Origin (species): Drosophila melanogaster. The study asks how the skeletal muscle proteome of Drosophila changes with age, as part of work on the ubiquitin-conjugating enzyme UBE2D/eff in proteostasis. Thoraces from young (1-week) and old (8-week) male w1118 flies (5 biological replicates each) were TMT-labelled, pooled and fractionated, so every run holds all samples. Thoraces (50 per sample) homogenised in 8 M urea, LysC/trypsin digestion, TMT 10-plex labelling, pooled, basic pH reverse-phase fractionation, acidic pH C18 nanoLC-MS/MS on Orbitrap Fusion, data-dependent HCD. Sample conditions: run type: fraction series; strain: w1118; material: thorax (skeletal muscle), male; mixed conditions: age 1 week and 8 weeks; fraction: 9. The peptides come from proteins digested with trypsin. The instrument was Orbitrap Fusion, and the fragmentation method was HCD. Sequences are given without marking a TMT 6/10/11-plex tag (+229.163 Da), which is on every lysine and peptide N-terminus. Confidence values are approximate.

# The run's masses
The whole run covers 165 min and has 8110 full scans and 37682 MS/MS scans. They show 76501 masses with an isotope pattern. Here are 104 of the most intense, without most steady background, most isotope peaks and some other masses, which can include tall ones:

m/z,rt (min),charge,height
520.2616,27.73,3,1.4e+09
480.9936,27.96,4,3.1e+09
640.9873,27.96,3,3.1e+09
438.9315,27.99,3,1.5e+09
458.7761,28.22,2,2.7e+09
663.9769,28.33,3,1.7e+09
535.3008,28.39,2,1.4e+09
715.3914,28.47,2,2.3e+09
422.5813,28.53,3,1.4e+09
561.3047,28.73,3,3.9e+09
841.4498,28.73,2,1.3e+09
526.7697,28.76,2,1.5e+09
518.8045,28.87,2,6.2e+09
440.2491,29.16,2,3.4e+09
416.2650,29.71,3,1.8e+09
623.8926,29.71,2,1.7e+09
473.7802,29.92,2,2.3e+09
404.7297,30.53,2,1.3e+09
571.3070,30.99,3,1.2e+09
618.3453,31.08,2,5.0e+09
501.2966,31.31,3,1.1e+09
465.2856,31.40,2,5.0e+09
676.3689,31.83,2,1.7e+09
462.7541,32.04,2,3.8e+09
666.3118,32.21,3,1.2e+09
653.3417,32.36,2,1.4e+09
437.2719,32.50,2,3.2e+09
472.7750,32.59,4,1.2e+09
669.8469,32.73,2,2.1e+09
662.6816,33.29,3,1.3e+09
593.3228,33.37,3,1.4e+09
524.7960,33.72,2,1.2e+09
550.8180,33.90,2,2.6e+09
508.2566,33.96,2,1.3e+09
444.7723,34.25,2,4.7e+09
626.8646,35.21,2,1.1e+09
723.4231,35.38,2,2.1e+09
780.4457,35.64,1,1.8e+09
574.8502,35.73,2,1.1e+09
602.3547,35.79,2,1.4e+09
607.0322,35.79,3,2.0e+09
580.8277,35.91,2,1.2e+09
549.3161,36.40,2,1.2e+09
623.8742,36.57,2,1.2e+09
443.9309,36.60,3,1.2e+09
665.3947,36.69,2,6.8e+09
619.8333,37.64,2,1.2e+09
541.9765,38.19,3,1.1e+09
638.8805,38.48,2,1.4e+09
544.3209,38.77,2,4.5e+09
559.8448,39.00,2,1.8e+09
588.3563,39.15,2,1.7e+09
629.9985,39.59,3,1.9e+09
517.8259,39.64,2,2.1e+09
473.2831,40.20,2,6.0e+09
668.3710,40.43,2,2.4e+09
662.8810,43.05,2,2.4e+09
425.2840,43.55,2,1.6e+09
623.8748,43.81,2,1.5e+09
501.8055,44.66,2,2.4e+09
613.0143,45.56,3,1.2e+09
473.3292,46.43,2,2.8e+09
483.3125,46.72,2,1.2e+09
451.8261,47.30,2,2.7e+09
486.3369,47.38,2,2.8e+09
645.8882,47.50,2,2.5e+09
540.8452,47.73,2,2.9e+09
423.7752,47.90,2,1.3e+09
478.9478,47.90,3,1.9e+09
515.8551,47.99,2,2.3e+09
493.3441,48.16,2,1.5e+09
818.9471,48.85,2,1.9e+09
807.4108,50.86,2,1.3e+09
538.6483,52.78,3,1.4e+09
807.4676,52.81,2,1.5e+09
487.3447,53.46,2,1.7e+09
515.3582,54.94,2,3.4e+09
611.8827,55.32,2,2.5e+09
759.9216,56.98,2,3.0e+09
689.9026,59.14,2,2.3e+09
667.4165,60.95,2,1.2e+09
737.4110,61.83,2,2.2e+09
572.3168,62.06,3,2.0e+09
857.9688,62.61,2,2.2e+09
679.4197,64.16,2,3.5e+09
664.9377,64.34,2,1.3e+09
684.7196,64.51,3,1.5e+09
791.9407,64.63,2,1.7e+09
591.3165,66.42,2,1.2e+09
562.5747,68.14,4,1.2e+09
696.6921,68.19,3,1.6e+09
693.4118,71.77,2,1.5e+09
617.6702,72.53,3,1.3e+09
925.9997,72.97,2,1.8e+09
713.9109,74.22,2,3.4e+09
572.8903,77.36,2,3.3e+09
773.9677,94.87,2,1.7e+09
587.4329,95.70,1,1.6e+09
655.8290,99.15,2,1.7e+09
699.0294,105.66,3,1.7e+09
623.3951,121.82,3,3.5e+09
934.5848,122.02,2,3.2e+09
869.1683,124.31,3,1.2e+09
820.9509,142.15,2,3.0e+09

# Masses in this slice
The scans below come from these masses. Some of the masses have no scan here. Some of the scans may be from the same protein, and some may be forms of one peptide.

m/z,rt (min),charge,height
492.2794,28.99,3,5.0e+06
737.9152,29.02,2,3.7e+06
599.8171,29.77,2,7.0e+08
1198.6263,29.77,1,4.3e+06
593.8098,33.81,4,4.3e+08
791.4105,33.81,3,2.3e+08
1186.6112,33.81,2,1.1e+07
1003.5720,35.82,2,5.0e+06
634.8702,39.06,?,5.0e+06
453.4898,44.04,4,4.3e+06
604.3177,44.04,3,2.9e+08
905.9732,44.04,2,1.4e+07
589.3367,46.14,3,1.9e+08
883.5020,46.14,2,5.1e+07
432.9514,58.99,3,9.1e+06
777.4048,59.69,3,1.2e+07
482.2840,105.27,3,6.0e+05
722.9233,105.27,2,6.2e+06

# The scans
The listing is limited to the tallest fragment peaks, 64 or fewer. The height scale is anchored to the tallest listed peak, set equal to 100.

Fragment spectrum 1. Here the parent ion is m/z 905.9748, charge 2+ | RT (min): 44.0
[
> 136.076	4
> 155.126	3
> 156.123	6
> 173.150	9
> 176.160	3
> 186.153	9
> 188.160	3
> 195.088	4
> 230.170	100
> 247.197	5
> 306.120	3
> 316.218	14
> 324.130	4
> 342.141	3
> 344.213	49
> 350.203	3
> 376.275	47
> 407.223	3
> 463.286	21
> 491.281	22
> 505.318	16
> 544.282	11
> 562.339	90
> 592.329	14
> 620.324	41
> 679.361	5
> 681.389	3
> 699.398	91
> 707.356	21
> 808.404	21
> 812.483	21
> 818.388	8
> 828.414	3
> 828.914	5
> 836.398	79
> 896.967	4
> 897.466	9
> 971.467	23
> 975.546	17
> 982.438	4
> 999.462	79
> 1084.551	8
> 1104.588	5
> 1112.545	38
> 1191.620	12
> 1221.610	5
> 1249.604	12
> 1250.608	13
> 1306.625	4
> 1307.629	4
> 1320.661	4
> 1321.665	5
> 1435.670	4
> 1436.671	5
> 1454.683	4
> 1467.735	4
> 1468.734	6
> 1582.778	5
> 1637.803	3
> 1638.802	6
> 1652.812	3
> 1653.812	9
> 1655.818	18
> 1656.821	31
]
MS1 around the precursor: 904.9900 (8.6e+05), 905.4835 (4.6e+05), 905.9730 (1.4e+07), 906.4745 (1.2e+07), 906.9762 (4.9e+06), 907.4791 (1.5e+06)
Rank 1: NFESEYIHGEK
Confidence: 99%
Annotation:
376.275: y1
505.318: y2
562.339: y3
699.398: y4
812.483: y5
975.546: y6
1104.588: y7
1191.620: y8
1320.661: y9
1467.735: y10
344.213: b1
491.281: b2
620.324: b3
707.356: b4
836.398: b5
999.462: b6
1112.545: b7
1249.604: b8
1306.625: b9
1435.670: b10
681.389: y4-H2O
544.282: y7-NH3++
818.388: b5-H2O
982.438: b6-NH3
316.218: a1
463.286: a2
592.329: a3
679.361: a4
808.404: a5
971.467: a6
1084.551: a7
1221.610: a8
896.967: precursor-H2O++
897.466: precursor-NH3++
195.088: int HG
306.120: int HGE-H2O
324.130: int HGE
136.076: immonium Y
230.170: cleaved tag
1250.608: b8 iso1
1307.629: b9 iso1
1321.665: y9 iso1
1436.671: b10 iso1
1468.734: y10 iso1

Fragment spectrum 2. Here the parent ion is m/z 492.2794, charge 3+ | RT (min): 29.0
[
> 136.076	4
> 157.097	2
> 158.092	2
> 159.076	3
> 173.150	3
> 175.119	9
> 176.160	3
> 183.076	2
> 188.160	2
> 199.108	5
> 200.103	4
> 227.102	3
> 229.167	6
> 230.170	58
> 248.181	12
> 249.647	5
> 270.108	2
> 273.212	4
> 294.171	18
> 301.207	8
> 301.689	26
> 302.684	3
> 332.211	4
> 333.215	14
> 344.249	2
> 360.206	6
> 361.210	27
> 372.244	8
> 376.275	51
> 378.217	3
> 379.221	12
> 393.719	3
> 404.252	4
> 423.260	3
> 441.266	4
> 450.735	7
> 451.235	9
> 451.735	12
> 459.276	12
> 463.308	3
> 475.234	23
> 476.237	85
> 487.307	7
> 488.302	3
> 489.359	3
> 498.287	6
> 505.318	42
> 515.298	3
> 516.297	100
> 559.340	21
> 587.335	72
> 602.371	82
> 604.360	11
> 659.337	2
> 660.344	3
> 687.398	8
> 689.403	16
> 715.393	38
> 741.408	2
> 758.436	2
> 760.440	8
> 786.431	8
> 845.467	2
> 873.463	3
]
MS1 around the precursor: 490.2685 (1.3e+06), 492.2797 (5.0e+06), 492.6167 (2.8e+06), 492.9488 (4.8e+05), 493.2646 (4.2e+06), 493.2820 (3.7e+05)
Rank 1: AASGAQASPEK
Confidence: 99%
Annotation:
376.275: y1
505.318: y2
602.371: y3
301.689: y3++
689.403: y4
760.440: y5
301.207: b1
372.244: b2
459.276: b3
516.297: b4
587.335: b5
715.393: b6
786.431: b7
873.463: b8
487.307: y2-H2O
441.266: b3-H2O
498.287: b4-H2O
273.212: a1
344.249: a2
488.302: a4
559.340: a5
687.398: a6
758.436: a7
845.467: a8
159.076: int AS
199.108: int PE-CO
200.103: int AQ
227.102: int PE
230.170: cleaved tag

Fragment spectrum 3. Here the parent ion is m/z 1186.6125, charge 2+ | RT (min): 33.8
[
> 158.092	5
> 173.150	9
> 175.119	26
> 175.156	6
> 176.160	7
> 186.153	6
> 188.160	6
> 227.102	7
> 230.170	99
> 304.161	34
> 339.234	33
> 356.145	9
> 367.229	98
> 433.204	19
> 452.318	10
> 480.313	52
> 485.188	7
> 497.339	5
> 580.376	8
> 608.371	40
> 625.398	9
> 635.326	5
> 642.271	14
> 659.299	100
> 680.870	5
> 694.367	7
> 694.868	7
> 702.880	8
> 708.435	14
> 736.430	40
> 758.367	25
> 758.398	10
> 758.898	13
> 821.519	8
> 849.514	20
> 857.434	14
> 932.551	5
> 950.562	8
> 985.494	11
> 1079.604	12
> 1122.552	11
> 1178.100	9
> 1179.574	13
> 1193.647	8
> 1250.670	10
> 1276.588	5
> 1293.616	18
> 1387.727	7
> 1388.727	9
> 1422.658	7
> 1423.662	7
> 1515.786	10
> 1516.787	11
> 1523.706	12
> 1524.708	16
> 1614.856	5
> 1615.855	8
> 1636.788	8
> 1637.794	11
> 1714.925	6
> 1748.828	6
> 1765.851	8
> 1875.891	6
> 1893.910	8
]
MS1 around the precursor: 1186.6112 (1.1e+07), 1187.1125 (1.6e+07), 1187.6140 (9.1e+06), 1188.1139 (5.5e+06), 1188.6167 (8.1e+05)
Rank 1: HLQQLTENGHQVVPEEER
Confidence: 99%
Annotation:
175.119: y1
304.161: y2
433.204: y3
659.299: y5
758.367: y6
857.434: y7
985.494: y8
1122.552: y9
1179.574: y10
1293.616: y11
1422.658: y12
1523.706: y13
1636.788: y14
367.229: b1
480.313: b2
608.371: b3
736.430: b4
849.514: b5
950.562: b6
1079.604: b7
1193.647: b8
1250.670: b9
1387.727: b10
694.367: b10++
1515.786: b11
758.398: b11++
1614.856: b12
158.092: y1-NH3
642.271: y5-NH3
1276.588: y11-NH3
1875.891: y16-NH3
932.551: b6-H2O
339.234: a1
452.318: a2
580.376: a3
708.435: a4
821.519: a5
1178.100: precursor-NH3++
227.102: int PE
356.145: int PEE
485.188: int PEEE
230.170: cleaved tag
694.868: b10++ iso1
758.898: b11++ iso1
1388.727: b10 iso1
1423.662: y12 iso1
1516.787: b11 iso1
1524.708: y13 iso1
1615.855: b12 iso1
1637.794: y14 iso1

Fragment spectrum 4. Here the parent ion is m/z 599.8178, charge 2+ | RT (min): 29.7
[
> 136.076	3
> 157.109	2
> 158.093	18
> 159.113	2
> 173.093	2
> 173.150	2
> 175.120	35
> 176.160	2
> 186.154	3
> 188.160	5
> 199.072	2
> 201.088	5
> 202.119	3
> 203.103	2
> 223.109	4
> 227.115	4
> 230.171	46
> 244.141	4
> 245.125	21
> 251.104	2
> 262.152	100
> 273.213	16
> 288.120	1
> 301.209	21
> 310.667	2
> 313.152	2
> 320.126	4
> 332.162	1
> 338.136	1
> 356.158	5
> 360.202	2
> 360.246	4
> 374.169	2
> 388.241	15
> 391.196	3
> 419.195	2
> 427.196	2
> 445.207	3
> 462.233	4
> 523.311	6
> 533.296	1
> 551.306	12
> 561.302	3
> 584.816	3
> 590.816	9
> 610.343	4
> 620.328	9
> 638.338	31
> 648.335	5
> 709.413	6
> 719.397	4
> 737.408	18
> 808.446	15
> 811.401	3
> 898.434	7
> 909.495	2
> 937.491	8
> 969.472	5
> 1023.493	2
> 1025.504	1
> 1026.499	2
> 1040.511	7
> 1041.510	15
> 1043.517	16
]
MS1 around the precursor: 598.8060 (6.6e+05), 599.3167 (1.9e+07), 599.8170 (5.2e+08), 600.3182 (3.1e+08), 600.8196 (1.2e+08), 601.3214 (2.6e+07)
Rank 1: ASYSVAESR
Confidence: 99%
Annotation:
175.120: y1
262.152: y2
391.196: y3
462.233: y4
561.302: y5
648.335: y6
811.401: y7
898.434: y8
301.209: b1
388.241: b2
551.306: b3
638.338: b4
737.408: b5
808.446: b6
937.491: b7
157.109: y1-H2O
158.093: y1-NH3
244.141: y2-H2O
245.125: y2-NH3
374.169: y3-NH3
445.207: y4-NH3
223.109: y4-NH3++
533.296: b3-H2O
620.328: b4-H2O
719.397: b5-H2O
273.213: a1
360.246: a2
523.311: a3
610.343: a4
709.413: a5
909.495: a7
590.816: precursor-H2O++
173.093: int AE-CO
201.088: int AE
251.104: int SY
288.120: int AES
320.126: int SYS-H2O
338.136: int SYS
136.076: immonium Y
230.171: cleaved tag

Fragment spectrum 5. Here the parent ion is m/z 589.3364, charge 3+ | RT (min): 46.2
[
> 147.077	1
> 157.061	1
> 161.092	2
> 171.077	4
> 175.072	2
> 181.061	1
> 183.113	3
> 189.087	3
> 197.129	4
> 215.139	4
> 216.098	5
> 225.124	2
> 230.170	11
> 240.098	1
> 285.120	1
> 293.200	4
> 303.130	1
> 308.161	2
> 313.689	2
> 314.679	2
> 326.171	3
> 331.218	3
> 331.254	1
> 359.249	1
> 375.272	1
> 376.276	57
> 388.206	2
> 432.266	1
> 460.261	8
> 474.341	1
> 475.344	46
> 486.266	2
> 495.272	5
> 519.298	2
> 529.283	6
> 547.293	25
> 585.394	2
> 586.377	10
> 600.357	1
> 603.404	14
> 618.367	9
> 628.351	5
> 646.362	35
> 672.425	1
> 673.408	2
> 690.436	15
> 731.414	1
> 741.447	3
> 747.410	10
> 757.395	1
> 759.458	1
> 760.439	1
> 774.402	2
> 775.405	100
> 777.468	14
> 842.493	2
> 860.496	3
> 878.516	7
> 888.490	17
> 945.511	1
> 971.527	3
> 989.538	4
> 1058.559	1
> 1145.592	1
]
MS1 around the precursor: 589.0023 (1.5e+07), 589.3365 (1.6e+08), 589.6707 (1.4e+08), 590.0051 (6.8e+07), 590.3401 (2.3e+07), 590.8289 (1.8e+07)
Rank 1: TESVEITSSQVK
Confidence: 99%
Annotation:
376.276: y1
475.344: y2
603.404: y3
690.436: y4
777.468: y5
878.516: y6
331.218: b1
460.261: b2
547.293: b3
646.362: b4
775.405: b5
888.490: b6
989.538: b7
359.249: y1-NH3
585.394: y3-H2O
586.377: y3-NH3
672.425: y4-H2O
673.408: y4-NH3
759.458: y5-H2O
760.439: y5-NH3
529.283: b3-H2O
628.351: b4-H2O
757.395: b5-H2O
971.527: b7-H2O
1058.559: b8-H2O
1145.592: b9-H2O
432.266: a2
519.298: a3
618.367: a4
747.410: a5
860.496: a6
147.077: int SS-CO
157.061: int SS-H2O
161.092: int TS-CO
171.077: int TS-H2O
175.072: int SS
189.087: int TS
197.129: int IT-H2O
215.139: int IT
216.098: int SQ
285.120: int SSQ-H2O
303.130: int SSQ
230.170: cleaved tag

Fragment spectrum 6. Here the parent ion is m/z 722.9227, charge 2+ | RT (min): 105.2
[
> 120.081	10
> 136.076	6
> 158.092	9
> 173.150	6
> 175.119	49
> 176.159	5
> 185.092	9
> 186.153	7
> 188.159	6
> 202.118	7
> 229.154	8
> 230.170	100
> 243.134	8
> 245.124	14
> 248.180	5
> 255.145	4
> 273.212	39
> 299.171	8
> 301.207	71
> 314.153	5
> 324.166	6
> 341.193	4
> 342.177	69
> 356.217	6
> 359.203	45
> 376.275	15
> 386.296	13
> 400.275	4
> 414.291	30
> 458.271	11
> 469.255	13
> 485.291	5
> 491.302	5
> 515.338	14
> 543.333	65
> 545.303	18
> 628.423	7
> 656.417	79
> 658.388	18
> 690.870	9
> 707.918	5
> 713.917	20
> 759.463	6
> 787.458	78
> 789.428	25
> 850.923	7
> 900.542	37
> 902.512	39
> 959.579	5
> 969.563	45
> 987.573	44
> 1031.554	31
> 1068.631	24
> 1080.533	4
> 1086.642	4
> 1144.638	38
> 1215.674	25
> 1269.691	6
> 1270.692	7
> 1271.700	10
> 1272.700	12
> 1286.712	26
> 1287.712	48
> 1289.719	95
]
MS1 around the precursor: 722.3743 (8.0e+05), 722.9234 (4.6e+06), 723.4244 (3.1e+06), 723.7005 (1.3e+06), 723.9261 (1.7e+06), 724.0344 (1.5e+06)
Rank 1: ALELMLSVPSR
Confidence: 99%
Annotation:
175.119: y1
359.203: y3
458.271: y4
545.303: y5
658.388: y6
789.428: y7
902.512: y8
1031.554: y9
1144.638: y10
301.207: b1
414.291: b2
543.333: b3
656.417: b4
787.458: b5
900.542: b6
987.573: b7
1086.642: b8
158.092: y1-NH3
245.124: y2-NH3
341.193: y3-H2O
342.177: y3-NH3
969.563: b7-H2O
1068.631: b8-H2O
273.212: a1
386.296: a2
515.338: a3
628.423: a4
759.463: a5
959.579: a7
713.917: precursor-H2O++
185.092: int PS
243.134: int LE
356.217: int LEL
230.170: cleaved tag

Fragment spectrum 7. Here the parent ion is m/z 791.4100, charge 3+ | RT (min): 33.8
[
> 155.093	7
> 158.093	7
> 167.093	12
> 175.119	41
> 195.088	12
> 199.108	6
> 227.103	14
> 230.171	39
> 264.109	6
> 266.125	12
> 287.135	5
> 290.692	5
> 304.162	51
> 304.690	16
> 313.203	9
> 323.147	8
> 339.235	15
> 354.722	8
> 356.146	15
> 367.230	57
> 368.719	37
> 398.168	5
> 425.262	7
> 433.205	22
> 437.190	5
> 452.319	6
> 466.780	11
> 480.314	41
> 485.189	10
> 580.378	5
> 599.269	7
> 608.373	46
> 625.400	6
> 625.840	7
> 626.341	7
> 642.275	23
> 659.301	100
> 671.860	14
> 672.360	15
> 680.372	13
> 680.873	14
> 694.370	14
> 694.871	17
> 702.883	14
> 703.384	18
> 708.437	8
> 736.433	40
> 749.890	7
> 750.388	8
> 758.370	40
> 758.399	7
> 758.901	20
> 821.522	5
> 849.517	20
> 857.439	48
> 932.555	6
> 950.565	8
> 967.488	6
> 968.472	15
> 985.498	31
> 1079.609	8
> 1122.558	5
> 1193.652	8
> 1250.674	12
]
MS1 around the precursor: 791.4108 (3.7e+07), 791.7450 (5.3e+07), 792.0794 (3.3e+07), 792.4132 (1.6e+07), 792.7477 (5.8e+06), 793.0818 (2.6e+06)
Same neutral mass as scan 3, in a different charge state and at about the same time. The peaks in common include scan 3's y1, y2, y3, y5, y6, y7, y8 and y9.
Rank 1: HLQQLTENGHQVVPEEER
Confidence: 99%
Annotation:
175.119: y1
304.162: y2
433.205: y3
659.301: y5
758.370: y6
857.439: y7
985.498: y8
1122.558: y9
367.230: b1
480.314: b2
608.373: b3
304.690: b3++
736.433: b4
368.719: b4++
849.517: b5
425.262: b5++
950.565: b6
1079.609: b7
1193.652: b8
1250.674: b9
625.840: b9++
694.370: b10++
758.399: b11++
158.093: y1-NH3
287.135: y2-NH3
642.275: y5-NH3
967.488: y8-H2O
968.472: y8-NH3
932.555: b6-H2O
466.780: b6-H2O++
749.890: b11-NH3++
339.235: a1
452.319: a2
580.378: a3
708.437: a4
821.522: a5
167.093: int GH-CO
195.088: int GH
199.108: int PE-CO
227.103: int PE
266.125: int HQ
323.147: int GHQ
356.146: int PEE
437.190: int NGHQ
485.189: int PEEE
230.171: cleaved tag
626.341: b9++ iso1
694.871: b10++ iso1
750.388: b11-NH3++ iso1

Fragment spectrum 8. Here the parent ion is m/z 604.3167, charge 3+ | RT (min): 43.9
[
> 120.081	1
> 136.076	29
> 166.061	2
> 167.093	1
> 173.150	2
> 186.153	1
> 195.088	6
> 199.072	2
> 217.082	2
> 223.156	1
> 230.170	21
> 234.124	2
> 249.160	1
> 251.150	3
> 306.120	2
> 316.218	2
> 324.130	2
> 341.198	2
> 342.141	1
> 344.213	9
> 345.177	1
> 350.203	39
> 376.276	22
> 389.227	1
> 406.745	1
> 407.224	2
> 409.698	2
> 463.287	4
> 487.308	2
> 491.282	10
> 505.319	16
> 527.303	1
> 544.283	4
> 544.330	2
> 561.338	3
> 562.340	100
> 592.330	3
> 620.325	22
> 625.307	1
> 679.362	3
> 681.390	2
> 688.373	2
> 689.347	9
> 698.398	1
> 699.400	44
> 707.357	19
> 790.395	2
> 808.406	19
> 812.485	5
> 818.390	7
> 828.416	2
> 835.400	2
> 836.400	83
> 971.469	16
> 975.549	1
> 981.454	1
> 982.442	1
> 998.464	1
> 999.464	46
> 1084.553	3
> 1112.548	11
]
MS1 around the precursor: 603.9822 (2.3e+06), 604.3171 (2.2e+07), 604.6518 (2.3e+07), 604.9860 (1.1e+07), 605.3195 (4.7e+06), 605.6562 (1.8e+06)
Same neutral mass as scan 1, in a different charge state and at about the same time. Shared peaks include scan 1's b6, b7, y1, y2, y3, y4, y5 and y6.
Rank 1: NFESEYIHGEK
Confidence: 99%
Annotation:
376.276: y1
505.319: y2
562.340: y3
699.400: y4
350.203: y4++
812.485: y5
406.745: y5++
975.549: y6
344.213: b1
491.282: b2
620.325: b3
707.357: b4
836.400: b5
999.464: b6
1112.548: b7
625.307: b8++
487.308: y2-H2O
544.330: y3-H2O
681.390: y4-H2O
341.198: y4-H2O++
544.283: y7-NH3++
689.347: b4-H2O
818.390: b5-H2O
981.454: b6-H2O
982.442: b6-NH3
316.218: a1
463.287: a2
592.330: a3
679.362: a4
808.406: a5
971.469: a6
1084.553: a7
167.093: int HG-CO
195.088: int HG
199.072: int ES-H2O
217.082: int ES
223.156: int IH-CO
251.150: int IH
306.120: int HGE-H2O
324.130: int HGE
120.081: immonium F
136.076: immonium Y
230.170: cleaved tag

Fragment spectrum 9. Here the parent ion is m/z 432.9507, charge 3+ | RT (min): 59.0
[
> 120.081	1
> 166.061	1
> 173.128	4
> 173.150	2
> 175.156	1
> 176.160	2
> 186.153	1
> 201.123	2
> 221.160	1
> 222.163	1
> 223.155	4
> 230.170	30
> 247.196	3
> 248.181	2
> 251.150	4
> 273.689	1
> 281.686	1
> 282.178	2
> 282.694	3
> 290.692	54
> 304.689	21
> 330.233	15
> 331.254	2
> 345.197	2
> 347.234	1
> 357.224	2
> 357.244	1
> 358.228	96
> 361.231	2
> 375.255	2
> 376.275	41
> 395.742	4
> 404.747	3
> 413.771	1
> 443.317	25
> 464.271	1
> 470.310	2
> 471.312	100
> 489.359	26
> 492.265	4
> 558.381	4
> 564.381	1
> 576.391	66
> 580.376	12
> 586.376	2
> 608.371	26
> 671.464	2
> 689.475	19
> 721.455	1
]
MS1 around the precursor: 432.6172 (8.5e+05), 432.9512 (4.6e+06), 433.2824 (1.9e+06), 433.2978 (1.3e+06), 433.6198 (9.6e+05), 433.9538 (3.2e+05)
Rank 1: QIHLSLK
Confidence: 99%
Annotation:
376.275: y1
489.359: y2
576.391: y3
689.475: y4
413.771: y5++
470.310: y6++
358.228: b1
471.312: b2
608.371: b3
304.689: b3++
721.455: b4
361.231: b4++
404.747: b5++
558.381: y3-H2O
671.464: y4-H2O
395.742: b5-H2O++
330.233: a1
443.317: a2
580.376: a3
173.128: int LS-CO
201.123: int LS
223.155: int IH-CO
251.150: int IH
230.170: cleaved tag

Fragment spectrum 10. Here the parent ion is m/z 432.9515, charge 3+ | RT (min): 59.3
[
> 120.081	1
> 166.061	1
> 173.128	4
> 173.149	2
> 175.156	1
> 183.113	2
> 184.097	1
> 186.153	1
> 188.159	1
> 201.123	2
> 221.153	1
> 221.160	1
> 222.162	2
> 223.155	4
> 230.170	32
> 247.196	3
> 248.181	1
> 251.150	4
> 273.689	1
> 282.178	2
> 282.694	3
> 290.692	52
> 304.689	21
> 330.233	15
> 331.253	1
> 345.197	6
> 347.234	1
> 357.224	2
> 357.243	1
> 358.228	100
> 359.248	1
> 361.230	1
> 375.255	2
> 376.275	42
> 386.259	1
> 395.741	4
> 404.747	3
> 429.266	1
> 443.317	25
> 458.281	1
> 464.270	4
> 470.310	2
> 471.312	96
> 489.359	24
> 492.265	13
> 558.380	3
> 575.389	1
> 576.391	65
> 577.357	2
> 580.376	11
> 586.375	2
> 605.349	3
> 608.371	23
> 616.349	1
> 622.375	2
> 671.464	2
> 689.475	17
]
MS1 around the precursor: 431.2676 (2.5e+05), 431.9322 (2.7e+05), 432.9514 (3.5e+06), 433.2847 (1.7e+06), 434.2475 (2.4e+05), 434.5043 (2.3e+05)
The same precursor as scan 9 and at about the same time. Shared peaks include scan 9's b3++, b4++, b5++, y1, y2, y3, y4 and y6++.
Rank 1: QIHLSLK
Confidence: 99%
Annotation:
376.275: y1
489.359: y2
576.391: y3
689.475: y4
470.310: y6++
358.228: b1
471.312: b2
608.371: b3
304.689: b3++
361.230: b4++
404.747: b5++
359.248: y1-NH3
558.380: y3-H2O
671.464: y4-H2O
395.741: b5-H2O++
330.233: a1
443.317: a2
580.376: a3
173.128: int LS-CO
183.113: int LS-H2O
201.123: int LS
223.155: int IH-CO
251.150: int IH
230.170: cleaved tag

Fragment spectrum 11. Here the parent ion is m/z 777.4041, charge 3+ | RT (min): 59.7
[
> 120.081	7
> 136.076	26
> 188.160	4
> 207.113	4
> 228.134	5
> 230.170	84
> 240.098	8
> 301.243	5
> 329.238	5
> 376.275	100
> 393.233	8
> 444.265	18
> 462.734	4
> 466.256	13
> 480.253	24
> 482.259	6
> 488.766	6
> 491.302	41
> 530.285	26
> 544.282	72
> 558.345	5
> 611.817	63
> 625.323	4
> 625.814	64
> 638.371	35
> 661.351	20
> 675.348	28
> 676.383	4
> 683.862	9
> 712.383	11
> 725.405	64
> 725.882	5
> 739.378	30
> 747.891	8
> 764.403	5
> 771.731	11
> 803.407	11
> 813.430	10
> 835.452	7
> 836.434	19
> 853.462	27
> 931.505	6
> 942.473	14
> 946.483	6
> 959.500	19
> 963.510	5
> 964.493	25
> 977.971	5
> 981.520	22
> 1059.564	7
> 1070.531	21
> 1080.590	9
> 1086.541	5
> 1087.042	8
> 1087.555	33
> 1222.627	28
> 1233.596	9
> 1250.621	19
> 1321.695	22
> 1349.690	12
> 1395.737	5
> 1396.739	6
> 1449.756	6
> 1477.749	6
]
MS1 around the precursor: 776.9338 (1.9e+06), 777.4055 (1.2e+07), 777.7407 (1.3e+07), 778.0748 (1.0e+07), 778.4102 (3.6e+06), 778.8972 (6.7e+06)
Rank 1: VDRETEQYVQQSFDK
Confidence: 99%
Annotation:
376.275: y1
491.302: y2
638.371: y3
725.405: y4
853.462: y5
981.520: y6
1080.590: y7
329.238: b1
444.265: b2
959.500: b6
480.253: b6++
1087.555: b7
544.282: b7++
1250.621: b8
625.814: b8++
1349.690: b9
675.348: b9++
1477.749: b10
739.378: b10++
803.407: b11++
977.971: b14++
835.452: y5-H2O
836.434: y5-NH3
963.510: y6-H2O
964.493: y6-NH3
482.259: y6-H2O++
712.383: b4-NH3
813.430: b5-NH3
942.473: b6-NH3
1070.531: b7-NH3
1233.596: b8-NH3
301.243: a1
931.505: a6
1059.564: a7
1222.627: a8
1321.695: a9
1449.756: a10
771.731: precursor-NH3+++
228.134: int VQ
120.081: immonium F
136.076: immonium Y
230.170: cleaved tag

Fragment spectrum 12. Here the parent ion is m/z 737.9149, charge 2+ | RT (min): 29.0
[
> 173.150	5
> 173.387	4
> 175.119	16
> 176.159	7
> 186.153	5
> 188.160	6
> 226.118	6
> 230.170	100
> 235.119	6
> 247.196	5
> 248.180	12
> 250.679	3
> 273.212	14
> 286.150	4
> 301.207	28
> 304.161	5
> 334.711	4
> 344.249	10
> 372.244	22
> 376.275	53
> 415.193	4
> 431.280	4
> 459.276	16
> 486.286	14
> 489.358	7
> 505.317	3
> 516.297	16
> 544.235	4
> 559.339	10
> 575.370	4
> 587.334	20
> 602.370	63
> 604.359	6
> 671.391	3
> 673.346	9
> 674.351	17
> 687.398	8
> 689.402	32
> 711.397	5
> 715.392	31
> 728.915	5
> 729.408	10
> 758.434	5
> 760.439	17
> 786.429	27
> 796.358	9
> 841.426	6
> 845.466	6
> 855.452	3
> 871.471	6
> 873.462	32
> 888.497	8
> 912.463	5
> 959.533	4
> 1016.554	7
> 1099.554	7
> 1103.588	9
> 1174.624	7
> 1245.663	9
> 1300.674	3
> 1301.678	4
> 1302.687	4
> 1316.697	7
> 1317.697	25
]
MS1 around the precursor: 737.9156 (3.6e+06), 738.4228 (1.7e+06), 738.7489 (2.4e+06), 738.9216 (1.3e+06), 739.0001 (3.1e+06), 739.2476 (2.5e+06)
The same neutral mass as scan 2, at another charge and at about the same time. Recurring here: that scan's b6, b7, b8, y1, y2, y3, y4 and y5.
Rank 1: AASGAQASPEK
Confidence: 99%
Annotation:
376.275: y1
505.317: y2
602.370: y3
689.402: y4
760.439: y5
888.497: y6
959.533: y7
1016.554: y8
1103.588: y9
1174.624: y10
301.207: b1
372.244: b2
459.276: b3
516.297: b4
587.334: b5
715.392: b6
786.429: b7
873.462: b8
1099.554: b10
671.391: y4-H2O
871.471: y6-NH3
855.452: b8-H2O
273.212: a1
344.249: a2
431.280: a3
559.339: a5
687.398: a6
758.434: a7
845.466: a8
728.915: precursor-H2O++
729.408: precursor-NH3++
230.170: cleaved tag

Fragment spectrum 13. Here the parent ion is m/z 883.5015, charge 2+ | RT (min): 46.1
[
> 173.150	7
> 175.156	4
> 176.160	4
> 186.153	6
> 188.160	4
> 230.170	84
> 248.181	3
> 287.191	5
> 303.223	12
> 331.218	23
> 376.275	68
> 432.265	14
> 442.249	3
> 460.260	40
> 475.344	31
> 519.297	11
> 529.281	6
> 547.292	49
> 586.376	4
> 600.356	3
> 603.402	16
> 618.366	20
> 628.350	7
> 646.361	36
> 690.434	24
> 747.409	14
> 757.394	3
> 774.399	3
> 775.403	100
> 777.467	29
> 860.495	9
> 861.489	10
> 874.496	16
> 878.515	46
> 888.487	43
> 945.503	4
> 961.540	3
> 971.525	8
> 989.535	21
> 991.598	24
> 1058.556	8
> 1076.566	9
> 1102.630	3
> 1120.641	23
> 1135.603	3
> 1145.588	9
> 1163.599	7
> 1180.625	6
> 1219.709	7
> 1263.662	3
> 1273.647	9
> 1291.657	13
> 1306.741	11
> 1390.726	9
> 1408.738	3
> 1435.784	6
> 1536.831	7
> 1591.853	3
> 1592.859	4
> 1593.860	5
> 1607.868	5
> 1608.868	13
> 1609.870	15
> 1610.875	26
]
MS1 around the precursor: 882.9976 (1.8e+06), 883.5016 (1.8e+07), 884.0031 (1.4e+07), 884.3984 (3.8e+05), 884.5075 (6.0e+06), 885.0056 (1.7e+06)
Same neutral mass as scan 5, at another charge and at about the same time. Recurring here: scan 5's b6, b7, y1, y2, y3, y4, y5 and y6.
Rank 1: TESVEITSSQVK
Confidence: 99%
Annotation:
376.275: y1
475.344: y2
603.402: y3
690.434: y4
777.467: y5
878.515: y6
991.598: y7
1120.641: y8
1219.709: y9
1306.741: y10
1435.784: y11
331.218: b1
460.260: b2
547.292: b3
646.361: b4
775.403: b5
888.487: b6
989.535: b7
1076.566: b8
1163.599: b9
1291.657: b10
1390.726: b11
586.376: y3-NH3
860.495: y6-H2O
861.489: y6-NH3
1102.630: y8-H2O
442.249: b2-H2O
529.281: b3-H2O
628.350: b4-H2O
757.394: b5-H2O
971.525: b7-H2O
1058.556: b8-H2O
1145.588: b9-H2O
1273.647: b10-H2O
303.223: a1
432.265: a2
519.297: a3
618.366: a4
747.409: a5
961.540: a7
1135.603: a9
1263.662: a10
874.496: precursor-H2O++
230.170: cleaved tag

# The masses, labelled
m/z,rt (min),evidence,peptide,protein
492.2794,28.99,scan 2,AASGAQASPEK,Strn-Mlck
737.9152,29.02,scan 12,AASGAQASPEK,Strn-Mlck
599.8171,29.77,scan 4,ASYSVAESR,Obsc
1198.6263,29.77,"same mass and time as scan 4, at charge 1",ASYSVAESR,Obsc
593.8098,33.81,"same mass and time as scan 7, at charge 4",HLQQLTENGHQVVPEEER,Obsc
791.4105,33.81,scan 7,HLQQLTENGHQVVPEEER,Obsc
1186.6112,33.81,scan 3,HLQQLTENGHQVVPEEER,Obsc
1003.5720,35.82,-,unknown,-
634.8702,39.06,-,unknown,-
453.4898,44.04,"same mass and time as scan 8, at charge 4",NFESEYIHGEK,Obsc
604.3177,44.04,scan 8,NFESEYIHGEK,Obsc
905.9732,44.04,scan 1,NFESEYIHGEK,Obsc
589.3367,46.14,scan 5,TESVEITSSQVK,Obsc
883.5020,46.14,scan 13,TESVEITSSQVK,Obsc
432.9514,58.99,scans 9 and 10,QIHLSLK,Obsc
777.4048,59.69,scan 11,VDRETEQYVQQSFDK,Strn-Mlck
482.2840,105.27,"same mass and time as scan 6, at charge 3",ALELMLSVPSR,Obsc
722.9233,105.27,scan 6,ALELMLSVPSR,Obsc

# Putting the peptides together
- Scans 1, 3, 4, 5, 6, 7, 8, 9, 10 and 13: 6 peptides of Protein Obscurin (Obsc, A8DYP0). These scans cover residues 250-260, 346-352, 477-488, 988-996, 1509-1519 and 3856-3873 of its 4218 residues.
- Scans 2, 11 and 12: 2 peptides of Stretchin-Mlck, isoform U (Strn-Mlck, A0A0B4KG35). These scans cover residues 876-890 and 947-957 of its 8255 residues.